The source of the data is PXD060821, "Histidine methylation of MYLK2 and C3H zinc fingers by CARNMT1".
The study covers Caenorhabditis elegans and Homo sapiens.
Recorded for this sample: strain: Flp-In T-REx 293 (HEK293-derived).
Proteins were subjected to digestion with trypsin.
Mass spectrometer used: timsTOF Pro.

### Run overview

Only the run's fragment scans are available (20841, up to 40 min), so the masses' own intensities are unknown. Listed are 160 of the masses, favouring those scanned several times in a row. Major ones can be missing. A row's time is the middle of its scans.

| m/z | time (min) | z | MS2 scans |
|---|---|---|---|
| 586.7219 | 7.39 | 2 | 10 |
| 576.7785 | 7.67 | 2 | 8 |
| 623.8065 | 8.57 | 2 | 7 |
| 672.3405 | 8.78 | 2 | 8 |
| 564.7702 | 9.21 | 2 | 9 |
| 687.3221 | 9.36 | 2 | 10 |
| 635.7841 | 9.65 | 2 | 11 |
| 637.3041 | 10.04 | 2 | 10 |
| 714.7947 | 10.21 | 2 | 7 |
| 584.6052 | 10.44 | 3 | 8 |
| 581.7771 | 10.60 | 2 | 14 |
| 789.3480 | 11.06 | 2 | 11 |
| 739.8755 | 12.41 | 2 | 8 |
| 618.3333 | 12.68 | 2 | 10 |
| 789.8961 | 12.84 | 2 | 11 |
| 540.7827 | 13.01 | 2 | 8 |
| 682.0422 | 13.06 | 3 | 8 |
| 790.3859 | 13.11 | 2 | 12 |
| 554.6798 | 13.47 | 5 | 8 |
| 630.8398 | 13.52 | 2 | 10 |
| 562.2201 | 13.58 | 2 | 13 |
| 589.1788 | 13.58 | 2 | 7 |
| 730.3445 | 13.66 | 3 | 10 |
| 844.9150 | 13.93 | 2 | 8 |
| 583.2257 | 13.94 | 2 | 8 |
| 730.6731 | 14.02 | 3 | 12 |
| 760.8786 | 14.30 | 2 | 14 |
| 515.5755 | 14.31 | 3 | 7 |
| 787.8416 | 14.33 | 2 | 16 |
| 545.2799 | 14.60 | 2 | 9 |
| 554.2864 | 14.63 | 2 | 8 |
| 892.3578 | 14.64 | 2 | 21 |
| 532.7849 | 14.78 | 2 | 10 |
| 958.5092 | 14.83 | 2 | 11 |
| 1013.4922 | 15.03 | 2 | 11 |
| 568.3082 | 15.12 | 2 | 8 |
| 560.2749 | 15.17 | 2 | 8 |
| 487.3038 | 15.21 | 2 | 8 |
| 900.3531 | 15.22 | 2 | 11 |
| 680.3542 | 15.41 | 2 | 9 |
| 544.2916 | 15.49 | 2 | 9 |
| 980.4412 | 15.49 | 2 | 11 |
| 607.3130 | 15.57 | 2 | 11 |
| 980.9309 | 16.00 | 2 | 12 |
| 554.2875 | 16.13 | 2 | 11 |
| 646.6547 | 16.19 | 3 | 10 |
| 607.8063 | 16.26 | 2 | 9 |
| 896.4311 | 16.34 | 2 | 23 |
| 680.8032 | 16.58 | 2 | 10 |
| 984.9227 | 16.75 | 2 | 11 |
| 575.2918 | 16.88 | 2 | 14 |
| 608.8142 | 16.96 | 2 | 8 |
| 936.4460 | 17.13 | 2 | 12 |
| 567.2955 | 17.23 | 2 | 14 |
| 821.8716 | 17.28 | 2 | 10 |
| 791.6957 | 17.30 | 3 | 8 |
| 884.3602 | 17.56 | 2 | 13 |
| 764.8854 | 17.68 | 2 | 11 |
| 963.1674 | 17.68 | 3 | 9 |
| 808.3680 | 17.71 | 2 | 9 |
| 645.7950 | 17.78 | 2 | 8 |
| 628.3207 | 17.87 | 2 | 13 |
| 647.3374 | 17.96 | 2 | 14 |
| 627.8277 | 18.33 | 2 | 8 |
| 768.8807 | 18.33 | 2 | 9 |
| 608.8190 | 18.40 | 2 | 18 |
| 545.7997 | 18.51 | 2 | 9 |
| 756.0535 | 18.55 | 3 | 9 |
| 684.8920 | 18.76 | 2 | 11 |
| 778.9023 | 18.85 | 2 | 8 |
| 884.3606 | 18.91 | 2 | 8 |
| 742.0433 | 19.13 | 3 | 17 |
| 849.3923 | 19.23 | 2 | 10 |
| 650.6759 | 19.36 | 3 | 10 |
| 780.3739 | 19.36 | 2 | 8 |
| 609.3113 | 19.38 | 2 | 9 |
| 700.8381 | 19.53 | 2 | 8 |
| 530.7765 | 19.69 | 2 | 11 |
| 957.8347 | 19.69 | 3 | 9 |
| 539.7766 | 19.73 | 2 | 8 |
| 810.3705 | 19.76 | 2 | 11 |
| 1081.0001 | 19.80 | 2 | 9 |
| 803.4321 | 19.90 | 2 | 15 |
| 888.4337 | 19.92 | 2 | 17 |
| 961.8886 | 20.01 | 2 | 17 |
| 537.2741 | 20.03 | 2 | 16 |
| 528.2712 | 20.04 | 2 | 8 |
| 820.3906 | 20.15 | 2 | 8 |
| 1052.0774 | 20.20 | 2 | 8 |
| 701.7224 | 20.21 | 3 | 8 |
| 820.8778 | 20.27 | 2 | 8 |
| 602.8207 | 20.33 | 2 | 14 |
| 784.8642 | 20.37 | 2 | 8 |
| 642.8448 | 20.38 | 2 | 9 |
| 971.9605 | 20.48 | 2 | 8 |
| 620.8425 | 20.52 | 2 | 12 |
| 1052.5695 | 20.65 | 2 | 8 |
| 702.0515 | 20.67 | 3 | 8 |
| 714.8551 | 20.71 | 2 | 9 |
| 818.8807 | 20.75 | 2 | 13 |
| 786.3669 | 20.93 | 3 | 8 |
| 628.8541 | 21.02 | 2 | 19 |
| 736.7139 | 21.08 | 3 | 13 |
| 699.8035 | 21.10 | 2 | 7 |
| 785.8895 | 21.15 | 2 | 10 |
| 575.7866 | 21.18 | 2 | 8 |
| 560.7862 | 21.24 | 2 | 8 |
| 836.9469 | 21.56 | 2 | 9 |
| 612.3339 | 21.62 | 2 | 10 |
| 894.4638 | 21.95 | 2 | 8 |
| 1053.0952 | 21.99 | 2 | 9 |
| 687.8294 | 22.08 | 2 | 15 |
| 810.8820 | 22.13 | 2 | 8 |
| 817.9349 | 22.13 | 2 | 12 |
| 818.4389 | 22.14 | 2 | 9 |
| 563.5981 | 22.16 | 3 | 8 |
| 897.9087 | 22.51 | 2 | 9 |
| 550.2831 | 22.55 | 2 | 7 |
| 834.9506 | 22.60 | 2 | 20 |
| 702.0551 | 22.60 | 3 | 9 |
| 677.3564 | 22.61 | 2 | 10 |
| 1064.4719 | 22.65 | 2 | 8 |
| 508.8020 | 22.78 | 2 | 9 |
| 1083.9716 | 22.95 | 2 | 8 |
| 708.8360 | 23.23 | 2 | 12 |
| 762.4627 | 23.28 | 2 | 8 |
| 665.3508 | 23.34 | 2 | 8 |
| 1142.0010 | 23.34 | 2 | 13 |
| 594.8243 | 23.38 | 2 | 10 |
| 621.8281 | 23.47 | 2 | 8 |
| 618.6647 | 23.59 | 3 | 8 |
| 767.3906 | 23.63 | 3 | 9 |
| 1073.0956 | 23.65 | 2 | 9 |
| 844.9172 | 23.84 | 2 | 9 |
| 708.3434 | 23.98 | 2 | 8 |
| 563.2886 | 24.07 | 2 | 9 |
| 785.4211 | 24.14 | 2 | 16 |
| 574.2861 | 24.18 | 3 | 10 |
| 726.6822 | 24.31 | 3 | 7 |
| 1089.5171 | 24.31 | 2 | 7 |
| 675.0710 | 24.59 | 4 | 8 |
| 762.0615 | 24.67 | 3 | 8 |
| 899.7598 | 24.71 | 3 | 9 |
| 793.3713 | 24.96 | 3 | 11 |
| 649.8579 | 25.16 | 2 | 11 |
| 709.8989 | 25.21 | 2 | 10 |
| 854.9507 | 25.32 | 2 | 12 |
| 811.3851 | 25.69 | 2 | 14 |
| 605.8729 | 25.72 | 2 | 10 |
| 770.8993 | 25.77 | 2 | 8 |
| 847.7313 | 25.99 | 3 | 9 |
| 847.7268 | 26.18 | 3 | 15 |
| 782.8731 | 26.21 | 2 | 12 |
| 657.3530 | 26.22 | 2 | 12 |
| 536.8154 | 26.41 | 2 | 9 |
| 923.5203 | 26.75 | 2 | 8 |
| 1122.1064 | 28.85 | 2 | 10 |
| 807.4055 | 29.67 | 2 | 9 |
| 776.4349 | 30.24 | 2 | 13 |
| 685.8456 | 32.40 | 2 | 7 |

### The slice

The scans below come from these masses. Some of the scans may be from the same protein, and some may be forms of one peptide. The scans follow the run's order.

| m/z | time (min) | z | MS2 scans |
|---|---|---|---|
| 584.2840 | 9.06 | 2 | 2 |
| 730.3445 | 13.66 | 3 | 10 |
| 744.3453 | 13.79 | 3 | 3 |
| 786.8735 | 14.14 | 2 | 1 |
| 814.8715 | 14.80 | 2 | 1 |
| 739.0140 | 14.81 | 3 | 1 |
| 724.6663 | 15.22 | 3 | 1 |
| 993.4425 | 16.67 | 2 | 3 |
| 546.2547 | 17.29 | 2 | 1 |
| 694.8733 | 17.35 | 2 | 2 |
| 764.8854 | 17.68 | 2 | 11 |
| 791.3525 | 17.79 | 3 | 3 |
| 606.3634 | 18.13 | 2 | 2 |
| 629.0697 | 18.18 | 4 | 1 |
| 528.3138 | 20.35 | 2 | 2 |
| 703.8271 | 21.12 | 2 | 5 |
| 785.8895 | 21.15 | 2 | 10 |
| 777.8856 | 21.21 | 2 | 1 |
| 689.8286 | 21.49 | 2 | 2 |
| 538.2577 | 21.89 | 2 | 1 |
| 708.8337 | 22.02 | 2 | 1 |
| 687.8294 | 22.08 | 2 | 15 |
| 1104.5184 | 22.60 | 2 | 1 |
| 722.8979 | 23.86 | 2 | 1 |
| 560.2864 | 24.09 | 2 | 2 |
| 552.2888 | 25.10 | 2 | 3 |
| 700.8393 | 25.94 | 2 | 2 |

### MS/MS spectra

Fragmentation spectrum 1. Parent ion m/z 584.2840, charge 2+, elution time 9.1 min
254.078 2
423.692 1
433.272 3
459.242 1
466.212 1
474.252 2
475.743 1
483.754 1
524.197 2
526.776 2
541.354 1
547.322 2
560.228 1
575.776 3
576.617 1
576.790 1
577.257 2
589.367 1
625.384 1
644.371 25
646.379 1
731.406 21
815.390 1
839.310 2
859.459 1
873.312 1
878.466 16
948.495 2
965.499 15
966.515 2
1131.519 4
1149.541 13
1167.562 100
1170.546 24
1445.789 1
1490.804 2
Fragment matches:
433.27,y4
547.32,y5
644.37,y6
731.41,y7
878.47,y8
965.50,y9
526.78,y10^2
524.20,b5
948.50,y9-NH3
474.25,y9-H2O^2
575.78,precursor-NH3^2
1167.56,precursor
Matches:
- DSSFSPNTGKK (confidence 99%)
Protein: Non-selective voltage-gated ion channel VDAC1 (VDAC1, P21796, Homo sapiens)

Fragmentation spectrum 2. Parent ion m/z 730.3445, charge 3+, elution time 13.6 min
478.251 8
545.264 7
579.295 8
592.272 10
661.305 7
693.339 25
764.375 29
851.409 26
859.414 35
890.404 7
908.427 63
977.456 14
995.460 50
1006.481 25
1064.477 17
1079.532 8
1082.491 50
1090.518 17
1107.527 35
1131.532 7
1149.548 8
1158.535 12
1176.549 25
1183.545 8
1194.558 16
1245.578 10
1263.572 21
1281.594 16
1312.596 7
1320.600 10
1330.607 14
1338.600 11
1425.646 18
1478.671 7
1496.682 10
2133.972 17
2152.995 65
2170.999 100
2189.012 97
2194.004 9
Fragment matches:
478.25,y4
579.30,y5
693.34,y6
764.38,y7
851.41,y8
908.43,y9
995.46,y10
1082.49,y11
1183.55,y12
592.27,y12^2
1330.61,y13
859.41,b8
1006.48,b9
1107.53,b10
1194.56,b11
1281.59,b12
1338.60,b13
1425.65,b14
1496.68,b15
977.46,y10-H2O
1064.48,y11-H2O
1312.60,y13-H2O
545.26,b10-H2O^2
1176.55,b11-H2O
1263.57,b12-H2O
1320.60,b13-H2O
1478.67,b15-H2O
1079.53,a10
2189.01,precursor
Matches:
- TKSENGLEFTSSGSANTETTK (confidence 99%)
Protein: Non-selective voltage-gated ion channel VDAC1 (VDAC1, P21796, Homo sapiens)

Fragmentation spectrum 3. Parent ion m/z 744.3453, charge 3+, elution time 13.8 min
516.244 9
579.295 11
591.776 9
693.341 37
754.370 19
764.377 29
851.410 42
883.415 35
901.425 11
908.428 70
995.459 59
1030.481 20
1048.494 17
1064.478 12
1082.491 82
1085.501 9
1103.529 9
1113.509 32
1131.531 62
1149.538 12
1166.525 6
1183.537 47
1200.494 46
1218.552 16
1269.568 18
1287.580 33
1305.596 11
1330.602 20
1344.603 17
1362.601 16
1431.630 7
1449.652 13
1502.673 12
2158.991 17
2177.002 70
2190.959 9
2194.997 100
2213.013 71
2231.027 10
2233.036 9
Fragment matches: -
Matches: unidentified

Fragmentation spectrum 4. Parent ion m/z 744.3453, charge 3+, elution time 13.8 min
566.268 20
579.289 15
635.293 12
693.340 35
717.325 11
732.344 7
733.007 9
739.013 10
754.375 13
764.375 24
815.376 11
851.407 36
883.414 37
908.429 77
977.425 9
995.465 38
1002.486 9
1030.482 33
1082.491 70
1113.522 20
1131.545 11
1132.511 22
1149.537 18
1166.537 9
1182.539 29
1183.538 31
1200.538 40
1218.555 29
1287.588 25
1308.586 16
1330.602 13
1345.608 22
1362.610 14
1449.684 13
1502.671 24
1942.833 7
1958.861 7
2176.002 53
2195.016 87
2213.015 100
Against scan 2, the neutral mass is about 42.00 Da heavier. The peaks in common include that scan's y6, y7, y8, y9, y10, y11, y12 and y13. Shifted by that mass: that scan's b10 to 1149.54.
Fragment matches:
693.34,y6
764.38,y7
851.41,y8
908.43,y9
995.47,y10
1082.49,y11
1183.54,y12
1330.60,y13
815.38,y16^2
1149.54,b10
1942.83,y19-NH3
754.38,b7-H2O
883.41,b8-H2O
1030.48,b9-H2O
1132.51,b10-NH3
566.27,b10-H2O^2
1218.56,b11-H2O
1362.61,b13-H2O
Matches:
- (+42.01)-TKSENGLEFTSSGSANTETTK (confidence 55%)
Protein: Non-selective voltage-gated ion channel VDAC1 (VDAC1, P21796, Homo sapiens), if the peptide is right

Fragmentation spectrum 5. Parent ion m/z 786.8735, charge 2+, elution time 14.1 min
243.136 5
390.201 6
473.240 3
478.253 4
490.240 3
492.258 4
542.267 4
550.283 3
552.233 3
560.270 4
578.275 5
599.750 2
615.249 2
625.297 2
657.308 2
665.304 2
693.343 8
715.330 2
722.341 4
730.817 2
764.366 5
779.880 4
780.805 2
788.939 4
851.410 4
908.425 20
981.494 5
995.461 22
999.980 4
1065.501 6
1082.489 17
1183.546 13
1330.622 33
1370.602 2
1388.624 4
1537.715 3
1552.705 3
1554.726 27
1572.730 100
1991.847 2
Relative to scan 2, this peptide measures about 616.28 Da lighter. The peaks in common include scan 2's y6, y7, y8, y9, y10, y11, y12 and y13. Moved by the same mass: scan 2's b8 to 243.14 (b2 here), b9 to 390.20 (b3 here), b11 to 578.28 (b5 here), b12 to 665.30 (b6 here).
Fragment matches:
478.25,y4
693.34,y6
764.37,y7
851.41,y8
908.43,y9
995.46,y10
1082.49,y11
1183.55,y12
1330.62,y13
243.14,b2
390.20,b3
578.28,b5
665.30,b6
722.34,b7
657.31,y13-NH3^2
473.24,b4-H2O
560.27,b5-H2O
550.28,a5
1572.73,precursor
Matches:
- LEFTSSGSANTETTK (confidence 99%)
Protein: Non-selective voltage-gated ion channel VDAC1 (VDAC1, P21796, Homo sapiens)

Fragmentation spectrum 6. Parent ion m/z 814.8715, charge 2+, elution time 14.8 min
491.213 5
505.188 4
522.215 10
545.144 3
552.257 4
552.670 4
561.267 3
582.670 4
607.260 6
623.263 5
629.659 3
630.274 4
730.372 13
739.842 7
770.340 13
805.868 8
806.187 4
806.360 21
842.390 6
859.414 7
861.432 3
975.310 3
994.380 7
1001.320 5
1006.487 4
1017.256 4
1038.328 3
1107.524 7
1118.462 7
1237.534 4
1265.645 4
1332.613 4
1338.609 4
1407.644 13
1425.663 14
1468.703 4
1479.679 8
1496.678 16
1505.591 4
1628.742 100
Compared with scan 2, the neutral mass is about 560.28 Da lighter. Recurring here: that scan's b8, b9, b10, b13, b14 and b15. Moved by the same mass: scan 2's y11 to 522.22 (y6 here), y12 to 623.26 (y7 here), y13 to 770.34 (y8 here).
Fragment matches:
522.22,y6
623.26,y7
770.34,y8
730.37,b7
859.41,b8
1006.49,b9
1107.52,b10
1338.61,b13
1425.66,b14
1496.68,b15
505.19,y6-NH3
842.39,b8-NH3
1407.64,b14-H2O
1479.68,b15-NH3
739.84,b15-H2O^2
805.87,precursor-H2O^2
806.36,precursor-NH3^2
1628.74,precursor
Matches:
- TKSENGLEFTSSGSAN (confidence 90%)
Protein: Non-selective voltage-gated ion channel VDAC1 (VDAC1, P21796, Homo sapiens)

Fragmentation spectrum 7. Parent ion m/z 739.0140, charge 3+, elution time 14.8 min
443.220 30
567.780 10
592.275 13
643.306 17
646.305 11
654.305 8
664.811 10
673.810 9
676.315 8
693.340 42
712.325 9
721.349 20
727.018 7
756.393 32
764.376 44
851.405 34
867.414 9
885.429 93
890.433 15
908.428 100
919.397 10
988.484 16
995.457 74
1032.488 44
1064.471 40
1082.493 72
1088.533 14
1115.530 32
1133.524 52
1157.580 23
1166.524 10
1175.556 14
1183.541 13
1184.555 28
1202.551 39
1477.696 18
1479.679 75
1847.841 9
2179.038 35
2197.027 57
Fragment matches:
693.34,y6
764.38,y7
851.41,y8
908.43,y9
995.46,y10
1082.49,y11
1183.54,y12
592.28,y12^2
643.31,b6
756.39,b7
885.43,b8
443.22,b8^2
1032.49,b9
654.31,b12^2
676.32,y6-NH3
890.43,y9-H2O
1064.47,y11-H2O
1166.52,y12-NH3
867.41,b8-H2O
1115.53,b10-H2O
1202.55,b11-H2O
673.81,b13-H2O^2
Matches:
- (+26.02)-TKSENGLEFTSSGSANTETTK (confidence 45%)
Protein: Non-selective voltage-gated ion channel VDAC1 (VDAC1, P21796, Homo sapiens), if the peptide is right

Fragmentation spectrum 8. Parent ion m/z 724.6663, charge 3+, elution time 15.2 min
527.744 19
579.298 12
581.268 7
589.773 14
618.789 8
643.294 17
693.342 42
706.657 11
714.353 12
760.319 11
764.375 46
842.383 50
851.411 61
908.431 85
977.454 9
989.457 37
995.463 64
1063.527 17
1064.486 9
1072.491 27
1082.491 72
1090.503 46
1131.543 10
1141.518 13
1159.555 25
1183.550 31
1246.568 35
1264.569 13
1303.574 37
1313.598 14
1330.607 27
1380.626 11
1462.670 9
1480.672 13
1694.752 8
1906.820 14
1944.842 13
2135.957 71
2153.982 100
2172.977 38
Compared with scan 2, this peptide measures about 17.03 Da lighter. Shared peaks include that scan's y6, y7, y8, y9, y10, y11, y12 and y13. Moved by the same mass: scan 2's b8 to 842.38, b9 to 989.46, b10 to 1090.50, b12 to 1264.57.
Fragment matches:
579.30,y5
693.34,y6
764.38,y7
851.41,y8
908.43,y9
995.46,y10
1082.49,y11
1183.55,y12
1330.61,y13
842.38,b8
989.46,b9
1090.50,b10
1264.57,b12
1694.75,b17
977.45,y10-H2O
1064.49,y11-H2O
1313.60,y13-NH3
1072.49,b10-H2O
1246.57,b12-H2O
1303.57,b13-H2O
1906.82,b19-H2O
Matches:
- TKSEN(-17.03)GLEFTSSGSANTETTK (confidence 65%)
Protein: Non-selective voltage-gated ion channel VDAC1 (VDAC1, P21796, Homo sapiens), if the peptide is right

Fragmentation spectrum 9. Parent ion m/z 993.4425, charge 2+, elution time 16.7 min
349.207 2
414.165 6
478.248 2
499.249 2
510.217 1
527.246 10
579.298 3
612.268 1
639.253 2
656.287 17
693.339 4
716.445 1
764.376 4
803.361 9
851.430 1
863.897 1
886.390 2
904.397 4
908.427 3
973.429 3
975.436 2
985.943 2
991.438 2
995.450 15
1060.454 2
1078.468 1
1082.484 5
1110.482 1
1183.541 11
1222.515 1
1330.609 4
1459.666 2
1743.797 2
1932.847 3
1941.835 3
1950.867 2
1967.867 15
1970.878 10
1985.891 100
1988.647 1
Compared with scan 2, the neutral mass is about 203.14 Da lighter. The peaks in common include that scan's y5, y6, y7, y9, y10, y11, y12 and y13. Shifted by that mass: scan 2's b8 to 656.29 (b6 here), b10 to 904.40 (b8 here), b11 to 991.44 (b9 here), b12 to 1078.47 (b10 here), b14 to 1222.52 (b12 here).
Fragment matches:
349.21,y3
478.25,y4
579.30,y5
693.34,y6
764.38,y7
908.43,y9
995.45,y10
1082.48,y11
1183.54,y12
1330.61,y13
1459.67,y14
1743.80,y17
414.17,b4
527.25,b5
656.29,b6
803.36,b7
904.40,b8
991.44,b9
1078.47,b10
1222.52,b12
863.90,y17-NH3^2
510.22,b5-NH3
639.25,b6-NH3
886.39,b8-H2O
973.43,b9-H2O
1060.45,b10-H2O
499.25,a5
1985.89,precursor
Matches:
- (+26.02)-SENGLEFTSSGSANTETTK (confidence 85%)
Protein: Non-selective voltage-gated ion channel VDAC1 (VDAC1, P21796, Homo sapiens)

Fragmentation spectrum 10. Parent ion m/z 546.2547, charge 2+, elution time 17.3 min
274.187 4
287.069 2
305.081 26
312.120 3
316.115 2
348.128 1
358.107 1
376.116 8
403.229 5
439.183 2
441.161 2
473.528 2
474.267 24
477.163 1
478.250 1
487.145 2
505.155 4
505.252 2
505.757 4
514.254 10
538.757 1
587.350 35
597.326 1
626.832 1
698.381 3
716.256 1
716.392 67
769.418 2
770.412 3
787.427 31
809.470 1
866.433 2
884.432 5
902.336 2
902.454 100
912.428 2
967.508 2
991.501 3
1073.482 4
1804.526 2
Fragment matches:
274.19,y2
403.23,y3
474.27,y4
587.35,y5
716.39,y6
787.43,y7
902.45,y8
305.08,b2
376.12,b3
505.16,b4
698.38,y6-H2O
769.42,y7-H2O
287.07,b2-H2O
312.12,b3-CH4SO
358.11,b3-H2O
441.16,b4-CH4SO
487.15,b4-H2O
477.16,a4
514.25,precursor-CH4SO^2
316.12,internal DAE
Matches:
- (+42.01)-M(+15.99)DAELAEVR (confidence 99%)
Protein: Centromere protein P (CENPP, Q6IPU0, Homo sapiens)

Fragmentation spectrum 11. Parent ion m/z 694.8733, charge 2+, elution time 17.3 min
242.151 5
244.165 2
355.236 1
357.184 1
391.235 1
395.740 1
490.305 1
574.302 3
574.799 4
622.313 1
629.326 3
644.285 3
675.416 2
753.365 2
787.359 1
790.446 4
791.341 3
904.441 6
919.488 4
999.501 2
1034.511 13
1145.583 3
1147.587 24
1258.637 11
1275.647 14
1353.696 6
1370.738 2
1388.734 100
Fragment matches:
244.17,y2
391.24,y3
490.31,y4
675.42,y6
790.45,y7
919.49,y8
1034.51,y9
1147.59,y10
574.30,y10^2
1275.65,y11
242.15,b2
355.24,b3
1145.58,b10
1258.64,y11-NH3
629.33,y11-H2O^2
1388.73,precursor
Matches:
- IQIDEDGKVFPK (confidence 99%)
Protein: Centromere protein P (CENPP, Q6IPU0, Homo sapiens)

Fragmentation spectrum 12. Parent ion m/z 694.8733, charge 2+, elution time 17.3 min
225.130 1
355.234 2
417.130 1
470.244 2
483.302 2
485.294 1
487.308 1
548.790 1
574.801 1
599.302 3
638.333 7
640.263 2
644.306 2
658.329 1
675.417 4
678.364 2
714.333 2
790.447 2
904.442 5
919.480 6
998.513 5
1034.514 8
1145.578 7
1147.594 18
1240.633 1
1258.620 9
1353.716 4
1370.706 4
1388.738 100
Same precursor as scan 11 and at about the same time. Shared peaks include scan 11's b3, b10, y6, y7, y8, y9 and y10.
Fragment matches:
675.42,y6
790.45,y7
919.48,y8
1034.51,y9
1147.59,y10
638.33,y11^2
355.23,b3
599.30,b5
714.33,b6
998.51,b9
1145.58,b10
1258.62,y11-NH3
1388.74,precursor
Matches:
- IQIDEDGKVFPK (confidence 99%)
Protein: Centromere protein P (CENPP, Q6IPU0, Homo sapiens)

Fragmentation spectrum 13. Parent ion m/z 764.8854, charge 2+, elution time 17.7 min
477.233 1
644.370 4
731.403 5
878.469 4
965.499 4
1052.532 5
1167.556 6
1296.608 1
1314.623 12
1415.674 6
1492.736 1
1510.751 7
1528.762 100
Relative to scan 1, this peptide measures about 361.20 Da heavier. Shared peaks include scan 1's y6, y7, y8 and y9.
Fragment matches:
644.37,y6
731.40,y7
878.47,y8
965.50,y9
1052.53,y10
1167.56,y11
1314.62,y12
1415.67,y13
477.23,b4
1296.61,y12-H2O
1528.76,precursor
Matches:
- LTFDSSFSPNTGKK (confidence 99%)
Protein: Non-selective voltage-gated ion channel VDAC1 (VDAC1, P21796, Homo sapiens)

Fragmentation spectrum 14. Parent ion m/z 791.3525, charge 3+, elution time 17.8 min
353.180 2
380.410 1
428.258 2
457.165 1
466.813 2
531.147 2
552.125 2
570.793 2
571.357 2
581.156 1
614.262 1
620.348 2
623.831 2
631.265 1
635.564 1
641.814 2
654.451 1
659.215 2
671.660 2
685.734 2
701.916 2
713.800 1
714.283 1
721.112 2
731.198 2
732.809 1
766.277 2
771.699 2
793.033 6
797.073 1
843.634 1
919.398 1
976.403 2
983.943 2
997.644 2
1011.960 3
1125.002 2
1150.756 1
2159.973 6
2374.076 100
Fragment matches: -
Matches: unknown

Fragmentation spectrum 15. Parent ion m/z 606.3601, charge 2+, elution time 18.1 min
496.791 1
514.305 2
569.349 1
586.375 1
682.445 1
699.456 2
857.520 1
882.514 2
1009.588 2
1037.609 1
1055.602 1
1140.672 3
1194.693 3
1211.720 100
Fragment matches:
586.38,y5
699.46,y6
514.31,y9^2
1140.67,y10
1037.61,b10
569.35,y5-NH3
682.45,y6-NH3
882.51,y8-NH3
1009.59,y9-H2O
1211.72,precursor
Matches:
- ALQAEIAALRR (confidence 90%)
Protein: Centromere protein P (CENPP, Q6IPU0, Homo sapiens)

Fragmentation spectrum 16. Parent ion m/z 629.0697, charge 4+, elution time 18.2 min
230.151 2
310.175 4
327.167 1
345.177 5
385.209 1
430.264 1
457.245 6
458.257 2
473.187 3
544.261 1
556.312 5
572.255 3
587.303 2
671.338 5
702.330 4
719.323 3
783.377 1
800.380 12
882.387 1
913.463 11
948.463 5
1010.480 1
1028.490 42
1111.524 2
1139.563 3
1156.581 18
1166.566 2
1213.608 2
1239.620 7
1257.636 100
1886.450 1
Fragment matches:
544.26,y9^2
913.46,y14^2
1028.49,y16^2
345.18,b4
458.26,b5
587.30,b6
327.17,b4-H2O
230.15,a3
430.26,a5
Matches:
- VTGSLETKYRW(+3.99)TEYGLTFTEK (confidence 30%)
Protein: Non-selective voltage-gated ion channel VDAC1 (VDAC1, P21796, Homo sapiens), if the peptide is right

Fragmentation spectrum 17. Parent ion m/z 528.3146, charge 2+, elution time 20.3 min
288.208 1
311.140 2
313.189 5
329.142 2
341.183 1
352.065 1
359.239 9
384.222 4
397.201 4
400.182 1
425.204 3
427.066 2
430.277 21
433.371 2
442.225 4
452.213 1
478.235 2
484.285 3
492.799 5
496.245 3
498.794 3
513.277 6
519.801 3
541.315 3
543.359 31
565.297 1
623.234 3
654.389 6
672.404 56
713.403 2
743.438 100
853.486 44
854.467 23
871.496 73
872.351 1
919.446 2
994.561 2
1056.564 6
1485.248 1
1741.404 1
Fragment matches:
288.21,y2
359.24,y3
430.28,y4
543.36,y5
672.40,y6
743.44,y7
871.50,y8
492.80,y9^2
313.19,b3
384.22,b4
513.28,b5
654.39,y6-H2O
853.49,y8-H2O
854.47,y8-NH3
484.29,y9-NH3^2
496.25,b5-NH3
519.80,precursor-NH3^2
Matches:
- ALQAEIAALR (confidence 99%)
Protein: Centromere protein P (CENPP, Q6IPU0, Homo sapiens)

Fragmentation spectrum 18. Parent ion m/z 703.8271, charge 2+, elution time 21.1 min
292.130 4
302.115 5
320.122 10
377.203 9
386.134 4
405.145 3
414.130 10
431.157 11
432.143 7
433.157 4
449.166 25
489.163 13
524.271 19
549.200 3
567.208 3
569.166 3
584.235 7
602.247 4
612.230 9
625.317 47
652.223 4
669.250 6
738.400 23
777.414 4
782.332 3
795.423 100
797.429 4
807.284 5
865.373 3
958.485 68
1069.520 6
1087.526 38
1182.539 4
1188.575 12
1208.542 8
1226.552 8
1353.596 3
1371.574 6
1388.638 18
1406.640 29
Fragment matches:
377.20,y3
524.27,y4
625.32,y5
738.40,y6
795.42,y7
958.49,y8
1087.53,y9
1188.58,y10
320.12,b2
449.17,b3
612.23,b4
669.25,b5
782.33,b6
777.41,y7-H2O
1069.52,y9-H2O
302.12,b2-H2O
431.16,b3-H2O
865.37,b7-H2O
292.13,a2
584.24,a4
1406.64,precursor
Matches:
- W(+31.99)TEYGLTFTEK (confidence 90%)
Protein: Non-selective voltage-gated ion channel VDAC1 (VDAC1, P21796, Homo sapiens)

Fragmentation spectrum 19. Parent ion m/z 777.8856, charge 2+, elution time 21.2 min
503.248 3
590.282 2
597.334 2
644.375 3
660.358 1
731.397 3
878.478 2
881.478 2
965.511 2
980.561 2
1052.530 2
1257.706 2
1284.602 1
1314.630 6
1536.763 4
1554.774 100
Fragment matches:
644.38,y6
731.40,y7
878.48,y8
965.51,y9
1052.53,y10
1314.63,y12
503.25,b4
590.28,b5
1554.77,precursor
Matches:
- (+26.02)-LTFDSSFSPNTGKK (confidence 40%)
Protein: Non-selective voltage-gated ion channel VDAC1 (VDAC1, P21796, Homo sapiens), if the peptide is right

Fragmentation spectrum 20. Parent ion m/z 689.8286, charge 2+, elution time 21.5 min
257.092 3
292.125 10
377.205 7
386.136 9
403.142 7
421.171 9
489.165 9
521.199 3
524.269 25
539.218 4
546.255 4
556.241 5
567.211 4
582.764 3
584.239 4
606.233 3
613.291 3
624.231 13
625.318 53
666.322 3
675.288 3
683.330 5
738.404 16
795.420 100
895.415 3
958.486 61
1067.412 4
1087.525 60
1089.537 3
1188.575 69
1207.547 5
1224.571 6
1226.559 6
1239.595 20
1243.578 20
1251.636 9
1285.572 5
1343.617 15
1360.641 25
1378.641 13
Compared with scan 18, the neutral mass is about 28.00 Da lighter. Recurring here: that scan's y3, y4, y5, y6, y7, y8, y9 and y10. Shifted by that mass: scan 18's b2 to 292.13, b3 to 421.17, b4 to 584.24.
Fragment matches:
377.21,y3
524.27,y4
625.32,y5
738.40,y6
795.42,y7
958.49,y8
1087.53,y9
1188.58,y10
292.13,b2
421.17,b3
584.24,b4
556.24,a4
1378.64,precursor
Matches:
- W(+3.99)TEYGLTFTEK (confidence 90%)
Protein: Non-selective voltage-gated ion channel VDAC1 (VDAC1, P21796, Homo sapiens)

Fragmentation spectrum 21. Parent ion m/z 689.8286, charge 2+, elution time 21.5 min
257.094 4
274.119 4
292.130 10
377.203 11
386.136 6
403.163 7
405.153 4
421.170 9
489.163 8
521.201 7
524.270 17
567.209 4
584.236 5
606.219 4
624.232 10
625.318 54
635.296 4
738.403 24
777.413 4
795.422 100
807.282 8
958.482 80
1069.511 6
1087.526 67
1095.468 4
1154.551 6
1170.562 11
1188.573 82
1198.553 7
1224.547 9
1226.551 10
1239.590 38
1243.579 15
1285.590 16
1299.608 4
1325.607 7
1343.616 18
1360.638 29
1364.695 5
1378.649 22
The same precursor as scan 20 and at about the same time. Recurring here: scan 20's y3, y4, y5, y6, y7, y8, y9 and y10.
Fragment matches:
377.20,y3
524.27,y4
625.32,y5
738.40,y6
795.42,y7
958.48,y8
1087.53,y9
1188.57,y10
292.13,b2
421.17,b3
584.24,b4
777.41,y7-H2O
1069.51,y9-H2O
1170.56,y10-H2O
274.12,b2-H2O
403.16,b3-H2O
1378.65,precursor
Matches:
- W(+3.99)TEYGLTFTEK (confidence 90%)
Protein: Non-selective voltage-gated ion channel VDAC1 (VDAC1, P21796, Homo sapiens)

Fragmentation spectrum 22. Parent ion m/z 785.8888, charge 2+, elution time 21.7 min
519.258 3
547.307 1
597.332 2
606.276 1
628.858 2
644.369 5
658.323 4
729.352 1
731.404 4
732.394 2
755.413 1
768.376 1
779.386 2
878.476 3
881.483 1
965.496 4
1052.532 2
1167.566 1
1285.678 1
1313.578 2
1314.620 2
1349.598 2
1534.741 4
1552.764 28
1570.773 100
Fragment matches:
644.37,y6
731.40,y7
878.48,y8
965.50,y9
1052.53,y10
1167.57,y11
1314.62,y12
606.28,b5
1570.77,precursor
Matches:
- (+42.01)-LTFDSSFSPNTGKK (confidence 35%)
Protein: Non-selective voltage-gated ion channel VDAC1 (VDAC1, P21796, Homo sapiens), if the peptide is right

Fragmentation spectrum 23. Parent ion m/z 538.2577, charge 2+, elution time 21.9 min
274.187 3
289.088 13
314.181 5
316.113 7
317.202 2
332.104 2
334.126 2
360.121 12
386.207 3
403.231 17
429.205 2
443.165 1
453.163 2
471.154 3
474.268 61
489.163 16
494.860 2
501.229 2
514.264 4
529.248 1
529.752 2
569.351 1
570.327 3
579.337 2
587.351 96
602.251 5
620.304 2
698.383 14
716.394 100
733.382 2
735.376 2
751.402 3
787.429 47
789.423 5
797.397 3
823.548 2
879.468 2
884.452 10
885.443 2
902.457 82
Compared with scan 10, the neutral mass is about 15.99 Da lighter. The peaks in common include scan 10's y2, y3, y4, y5, y6, y7 and y8. Shifted by that mass: scan 10's b2 to 289.09, b3 to 360.12, b4 to 489.16.
Fragment matches:
274.19,y2
403.23,y3
474.27,y4
587.35,y5
716.39,y6
787.43,y7
902.46,y8
289.09,b2
360.12,b3
489.16,b4
602.25,b5
386.21,y3-NH3
570.33,y5-NH3
698.38,y6-H2O
884.45,y8-H2O
885.44,y8-NH3
471.15,b4-H2O
529.25,precursor-H2O^2
529.75,precursor-NH3^2
316.11,internal DAE
Matches:
- (+42.01)-MDAELAEVR (confidence 99%)
Protein: Centromere protein P (CENPP, Q6IPU0, Homo sapiens)

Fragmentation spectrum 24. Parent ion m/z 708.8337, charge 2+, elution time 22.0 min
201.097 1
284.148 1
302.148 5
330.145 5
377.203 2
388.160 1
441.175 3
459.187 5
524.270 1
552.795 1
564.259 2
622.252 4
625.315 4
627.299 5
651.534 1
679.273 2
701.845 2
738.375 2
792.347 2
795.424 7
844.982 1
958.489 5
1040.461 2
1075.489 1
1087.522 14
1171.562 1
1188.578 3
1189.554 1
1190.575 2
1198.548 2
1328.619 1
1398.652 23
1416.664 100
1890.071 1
Compared with scan 18, the neutral mass is about 10.01 Da heavier. Shared peaks include scan 18's y3, y4, y5, y7, y8, y9 and y10. Shifted by that mass: scan 18's b3 to 459.19, b4 to 622.25, b5 to 679.27, b6 to 792.35.
Fragment matches:
377.20,y3
524.27,y4
625.32,y5
795.42,y7
958.49,y8
1087.52,y9
1188.58,y10
330.15,b2
459.19,b3
622.25,b4
679.27,b5
792.35,b6
1040.46,b8
1171.56,y10-NH3
441.18,b3-H2O
302.15,a2
1416.66,precursor
Matches:
- (+42.01)-WTEYGLTFTEK (confidence 85%)
Protein: Non-selective voltage-gated ion channel VDAC1 (VDAC1, P21796, Homo sapiens)

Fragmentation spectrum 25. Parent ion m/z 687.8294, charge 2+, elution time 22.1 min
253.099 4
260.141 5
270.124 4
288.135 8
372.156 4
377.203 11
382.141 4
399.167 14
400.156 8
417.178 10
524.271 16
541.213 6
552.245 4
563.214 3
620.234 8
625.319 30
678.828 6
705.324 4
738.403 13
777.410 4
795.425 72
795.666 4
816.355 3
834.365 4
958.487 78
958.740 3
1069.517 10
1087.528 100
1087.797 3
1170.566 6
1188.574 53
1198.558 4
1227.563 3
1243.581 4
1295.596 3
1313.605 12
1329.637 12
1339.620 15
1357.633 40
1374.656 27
Against scan 20, the neutral mass is about 4.00 Da lighter. The peaks in common include scan 20's y3, y4, y5, y6, y7, y8, y9 and y10. Moved by the same mass: that scan's b2 to 288.14, b3 to 417.18.
Fragment matches:
377.20,y3
524.27,y4
625.32,y5
738.40,y6
795.43,y7
958.49,y8
1087.53,y9
1188.57,y10
288.14,b2
417.18,b3
777.41,y7-H2O
1069.52,y9-H2O
1170.57,y10-H2O
270.12,b2-H2O
399.17,b3-H2O
260.14,a2
678.83,precursor-H2O^2
1374.66,precursor
Matches:
- WTEYGLTFTEK (confidence 99%)
Protein: Non-selective voltage-gated ion channel VDAC1 (VDAC1, P21796, Homo sapiens)

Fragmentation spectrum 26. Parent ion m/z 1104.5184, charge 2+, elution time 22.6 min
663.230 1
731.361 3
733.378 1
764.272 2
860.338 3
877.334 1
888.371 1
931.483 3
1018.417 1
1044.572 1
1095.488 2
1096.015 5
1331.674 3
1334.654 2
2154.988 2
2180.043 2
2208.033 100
Fragment matches:
731.36,y6
931.48,y8
1044.57,y9
1331.67,y12
663.23,b5
764.27,b6
860.34,b7-NH3
1018.42,b9-NH3
1096.02,precursor-NH3^2
2208.03,precursor
Matches:
- W(+31.99)NTDNTLGTEITVEDQLAR (confidence 35%)
Protein: Non-selective voltage-gated ion channel VDAC1 (VDAC1, P21796, Homo sapiens), if the peptide is right

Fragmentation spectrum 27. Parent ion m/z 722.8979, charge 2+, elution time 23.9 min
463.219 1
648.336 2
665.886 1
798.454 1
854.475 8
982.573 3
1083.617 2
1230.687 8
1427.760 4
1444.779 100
Fragment matches:
854.48,y8
982.57,y9
1083.62,y10
1230.69,y11
463.22,b4
648.34,b6
1444.78,precursor
Matches:
- DVFTKGYGFGLIK (confidence 90%)
Protein: Non-selective voltage-gated ion channel VDAC1 (VDAC1, P21796, Homo sapiens)

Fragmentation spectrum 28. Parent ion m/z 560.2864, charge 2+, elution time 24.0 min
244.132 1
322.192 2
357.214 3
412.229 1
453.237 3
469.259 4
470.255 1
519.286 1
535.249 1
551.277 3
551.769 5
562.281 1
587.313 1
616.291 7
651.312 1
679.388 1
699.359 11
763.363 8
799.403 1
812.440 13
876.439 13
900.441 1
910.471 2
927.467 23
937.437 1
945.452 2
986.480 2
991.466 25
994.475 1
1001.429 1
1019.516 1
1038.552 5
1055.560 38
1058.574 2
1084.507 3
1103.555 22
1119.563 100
Fragment matches:
322.19,y2
469.26,y3
616.29,y4
763.36,y5
876.44,y6
991.47,y7
244.13,b2
357.21,b3
651.31,b5
945.45,b7
699.36,y5-CH4SO
927.47,y7-CH4SO
551.28,precursor-H2O^2
551.77,precursor-NH3^2
1119.56,precursor
Matches:
- KDLFM(+15.99)FFR (confidence 99%)
Protein: Centromere protein P (CENPP, Q6IPU0, Homo sapiens)

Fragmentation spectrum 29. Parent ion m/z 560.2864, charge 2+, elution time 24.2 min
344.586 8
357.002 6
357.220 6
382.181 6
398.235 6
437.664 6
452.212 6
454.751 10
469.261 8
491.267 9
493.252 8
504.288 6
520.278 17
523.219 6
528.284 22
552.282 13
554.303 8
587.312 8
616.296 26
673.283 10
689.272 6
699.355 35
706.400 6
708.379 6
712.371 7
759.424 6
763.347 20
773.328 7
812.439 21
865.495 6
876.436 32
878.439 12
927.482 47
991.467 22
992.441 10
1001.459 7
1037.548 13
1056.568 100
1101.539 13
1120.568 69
Same precursor as scan 28 and at about the same time. Shared peaks include scan 28's b3, y3, y4, y5, y6 and y7.
Fragment matches:
469.26,y3
616.30,y4
763.35,y5
382.18,y5^2
876.44,y6
991.47,y7
357.22,b3
504.29,b4
Matches:
- KDLFM(+15.99)FFR (confidence 99%)
Protein: Centromere protein P (CENPP, Q6IPU0, Homo sapiens)

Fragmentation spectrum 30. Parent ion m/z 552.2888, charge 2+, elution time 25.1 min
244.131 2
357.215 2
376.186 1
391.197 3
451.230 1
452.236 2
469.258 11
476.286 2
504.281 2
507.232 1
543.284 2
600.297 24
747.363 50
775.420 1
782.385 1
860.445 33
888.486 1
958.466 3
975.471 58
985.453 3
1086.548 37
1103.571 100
Relative to scan 28, this peptide measures about 16.00 Da lighter. Recurring here: scan 28's b2, b3 and y3. Moved by the same mass: scan 28's y4 to 600.30, y5 to 747.36, y6 to 860.45, y7 to 975.47.
Fragment matches:
469.26,y3
600.30,y4
747.36,y5
860.45,y6
975.47,y7
244.13,b2
357.22,b3
504.28,b4
782.39,b6
452.24,y3-NH3
958.47,y7-NH3
476.29,a4
543.28,precursor-H2O^2
1103.57,precursor
376.19,internal DLF
Matches:
- KDLFMFFR (confidence 99%)
Protein: Centromere protein P (CENPP, Q6IPU0, Homo sapiens)

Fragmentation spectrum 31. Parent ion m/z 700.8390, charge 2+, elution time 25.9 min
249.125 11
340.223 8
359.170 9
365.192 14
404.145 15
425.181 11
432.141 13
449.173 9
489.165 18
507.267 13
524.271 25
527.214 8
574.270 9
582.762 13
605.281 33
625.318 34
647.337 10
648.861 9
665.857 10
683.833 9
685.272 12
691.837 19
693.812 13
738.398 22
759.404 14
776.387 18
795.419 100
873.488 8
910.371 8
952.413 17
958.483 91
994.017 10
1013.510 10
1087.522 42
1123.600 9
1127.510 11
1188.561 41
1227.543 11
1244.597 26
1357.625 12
Relative to scan 25, the neutral mass is about 26.02 Da heavier. Shared peaks include scan 25's y4, y5, y6, y7, y8, y9 and y10.
Fragment matches:
524.27,y4
625.32,y5
738.40,y6
795.42,y7
958.48,y8
1087.52,y9
1188.56,y10
425.18,b3-H2O
691.84,precursor-H2O^2
Matches:
- (+26.02)-WTEYGLTFTEK (confidence 85%)
Protein: Non-selective voltage-gated ion channel VDAC1 (VDAC1, P21796, Homo sapiens)

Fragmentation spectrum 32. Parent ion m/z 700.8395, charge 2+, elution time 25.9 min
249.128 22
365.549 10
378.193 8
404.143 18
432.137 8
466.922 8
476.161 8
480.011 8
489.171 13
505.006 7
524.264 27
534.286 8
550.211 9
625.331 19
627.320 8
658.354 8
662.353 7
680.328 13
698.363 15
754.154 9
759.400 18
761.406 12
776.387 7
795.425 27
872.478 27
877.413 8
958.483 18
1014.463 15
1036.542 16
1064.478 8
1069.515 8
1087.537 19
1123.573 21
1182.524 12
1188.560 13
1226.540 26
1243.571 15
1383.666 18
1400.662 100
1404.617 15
The same precursor as scan 31 and at about the same time. Shared peaks include that scan's y4, y5, y7, y8, y9 and y10.
Fragment matches:
524.26,y4
625.33,y5
795.43,y7
958.48,y8
1087.54,y9
1188.56,y10
877.41,b7
1069.52,y9-H2O
Matches:
- (+26.02)-WTEYGLTFTEK (confidence 85%)
Protein: Non-selective voltage-gated ion channel VDAC1 (VDAC1, P21796, Homo sapiens)

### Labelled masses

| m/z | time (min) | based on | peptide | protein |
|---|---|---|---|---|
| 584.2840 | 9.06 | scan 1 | DSSFSPNTGKK | VDAC1 |
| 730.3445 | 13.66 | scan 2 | TKSENGLEFTSSGSANTETTK | VDAC1 |
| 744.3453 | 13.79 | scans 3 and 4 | (+42.01)-TKSENGLEFTSSGSANTETTK (uncertain) | VDAC1, if the peptide is right |
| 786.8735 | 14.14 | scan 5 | LEFTSSGSANTETTK | VDAC1 |
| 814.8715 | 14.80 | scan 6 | TKSENGLEFTSSGSAN | VDAC1 |
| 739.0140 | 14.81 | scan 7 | (+26.02)-TKSENGLEFTSSGSANTETTK (only a guess) | VDAC1, if the peptide is right |
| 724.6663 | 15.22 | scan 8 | TKSEN(-17.03)GLEFTSSGSANTETTK (uncertain) | VDAC1, if the peptide is right |
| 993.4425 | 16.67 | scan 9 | (+26.02)-SENGLEFTSSGSANTETTK | VDAC1 |
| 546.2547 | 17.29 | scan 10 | (+42.01)-M(+15.99)DAELAEVR | CENPP |
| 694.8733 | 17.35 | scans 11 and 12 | IQIDEDGKVFPK | CENPP |
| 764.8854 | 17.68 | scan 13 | LTFDSSFSPNTGKK | VDAC1 |
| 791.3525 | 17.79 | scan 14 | unassigned | - |
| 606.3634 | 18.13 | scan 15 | ALQAEIAALRR | CENPP |
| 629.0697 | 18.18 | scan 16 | VTGSLETKYRW(+3.99)TEYGLTFTEK (only a guess) | VDAC1, if the peptide is right |
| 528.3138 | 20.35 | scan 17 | ALQAEIAALR | CENPP |
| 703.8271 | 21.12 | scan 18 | W(+31.99)TEYGLTFTEK | VDAC1 |
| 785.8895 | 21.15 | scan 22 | (+42.01)-LTFDSSFSPNTGKK (only a guess) | VDAC1, if the peptide is right |
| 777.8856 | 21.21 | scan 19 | (+26.02)-LTFDSSFSPNTGKK (only a guess) | VDAC1, if the peptide is right |
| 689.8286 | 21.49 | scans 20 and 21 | W(+3.99)TEYGLTFTEK | VDAC1 |
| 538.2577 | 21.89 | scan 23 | (+42.01)-MDAELAEVR | CENPP |
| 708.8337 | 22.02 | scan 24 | (+42.01)-WTEYGLTFTEK | VDAC1 |
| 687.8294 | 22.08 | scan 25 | WTEYGLTFTEK | VDAC1 |
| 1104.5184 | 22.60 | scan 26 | W(+31.99)NTDNTLGTEITVEDQLAR (only a guess) | VDAC1, if the peptide is right |
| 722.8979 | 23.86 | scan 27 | DVFTKGYGFGLIK | VDAC1 |
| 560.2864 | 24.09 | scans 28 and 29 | KDLFM(+15.99)FFR | CENPP |
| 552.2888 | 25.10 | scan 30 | KDLFMFFR | CENPP |
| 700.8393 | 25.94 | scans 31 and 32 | (+26.02)-WTEYGLTFTEK | VDAC1 |

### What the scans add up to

- Scans 1, 2, 5, 6, 9, 13, 18, 20, 21, 24, 25, 27, 31 and 32: 8 peptides of Non-selective voltage-gated ion channel VDAC1 (VDAC1, P21796, Homo sapiens). These scans cover residues 16-28, 33-53, 64-74 and 97-110 of its 283 residues. Scans 4, 7, 8, 16, 19, 22 and 26 may belong here too.
- Scans 10, 11, 12, 15, 17, 23, 28, 29 and 30: 5 peptides of Centromere protein P (CENPP, Q6IPU0, Homo sapiens). These scans cover residues 1-20, 161-168 and 224-235 of its 288 residues.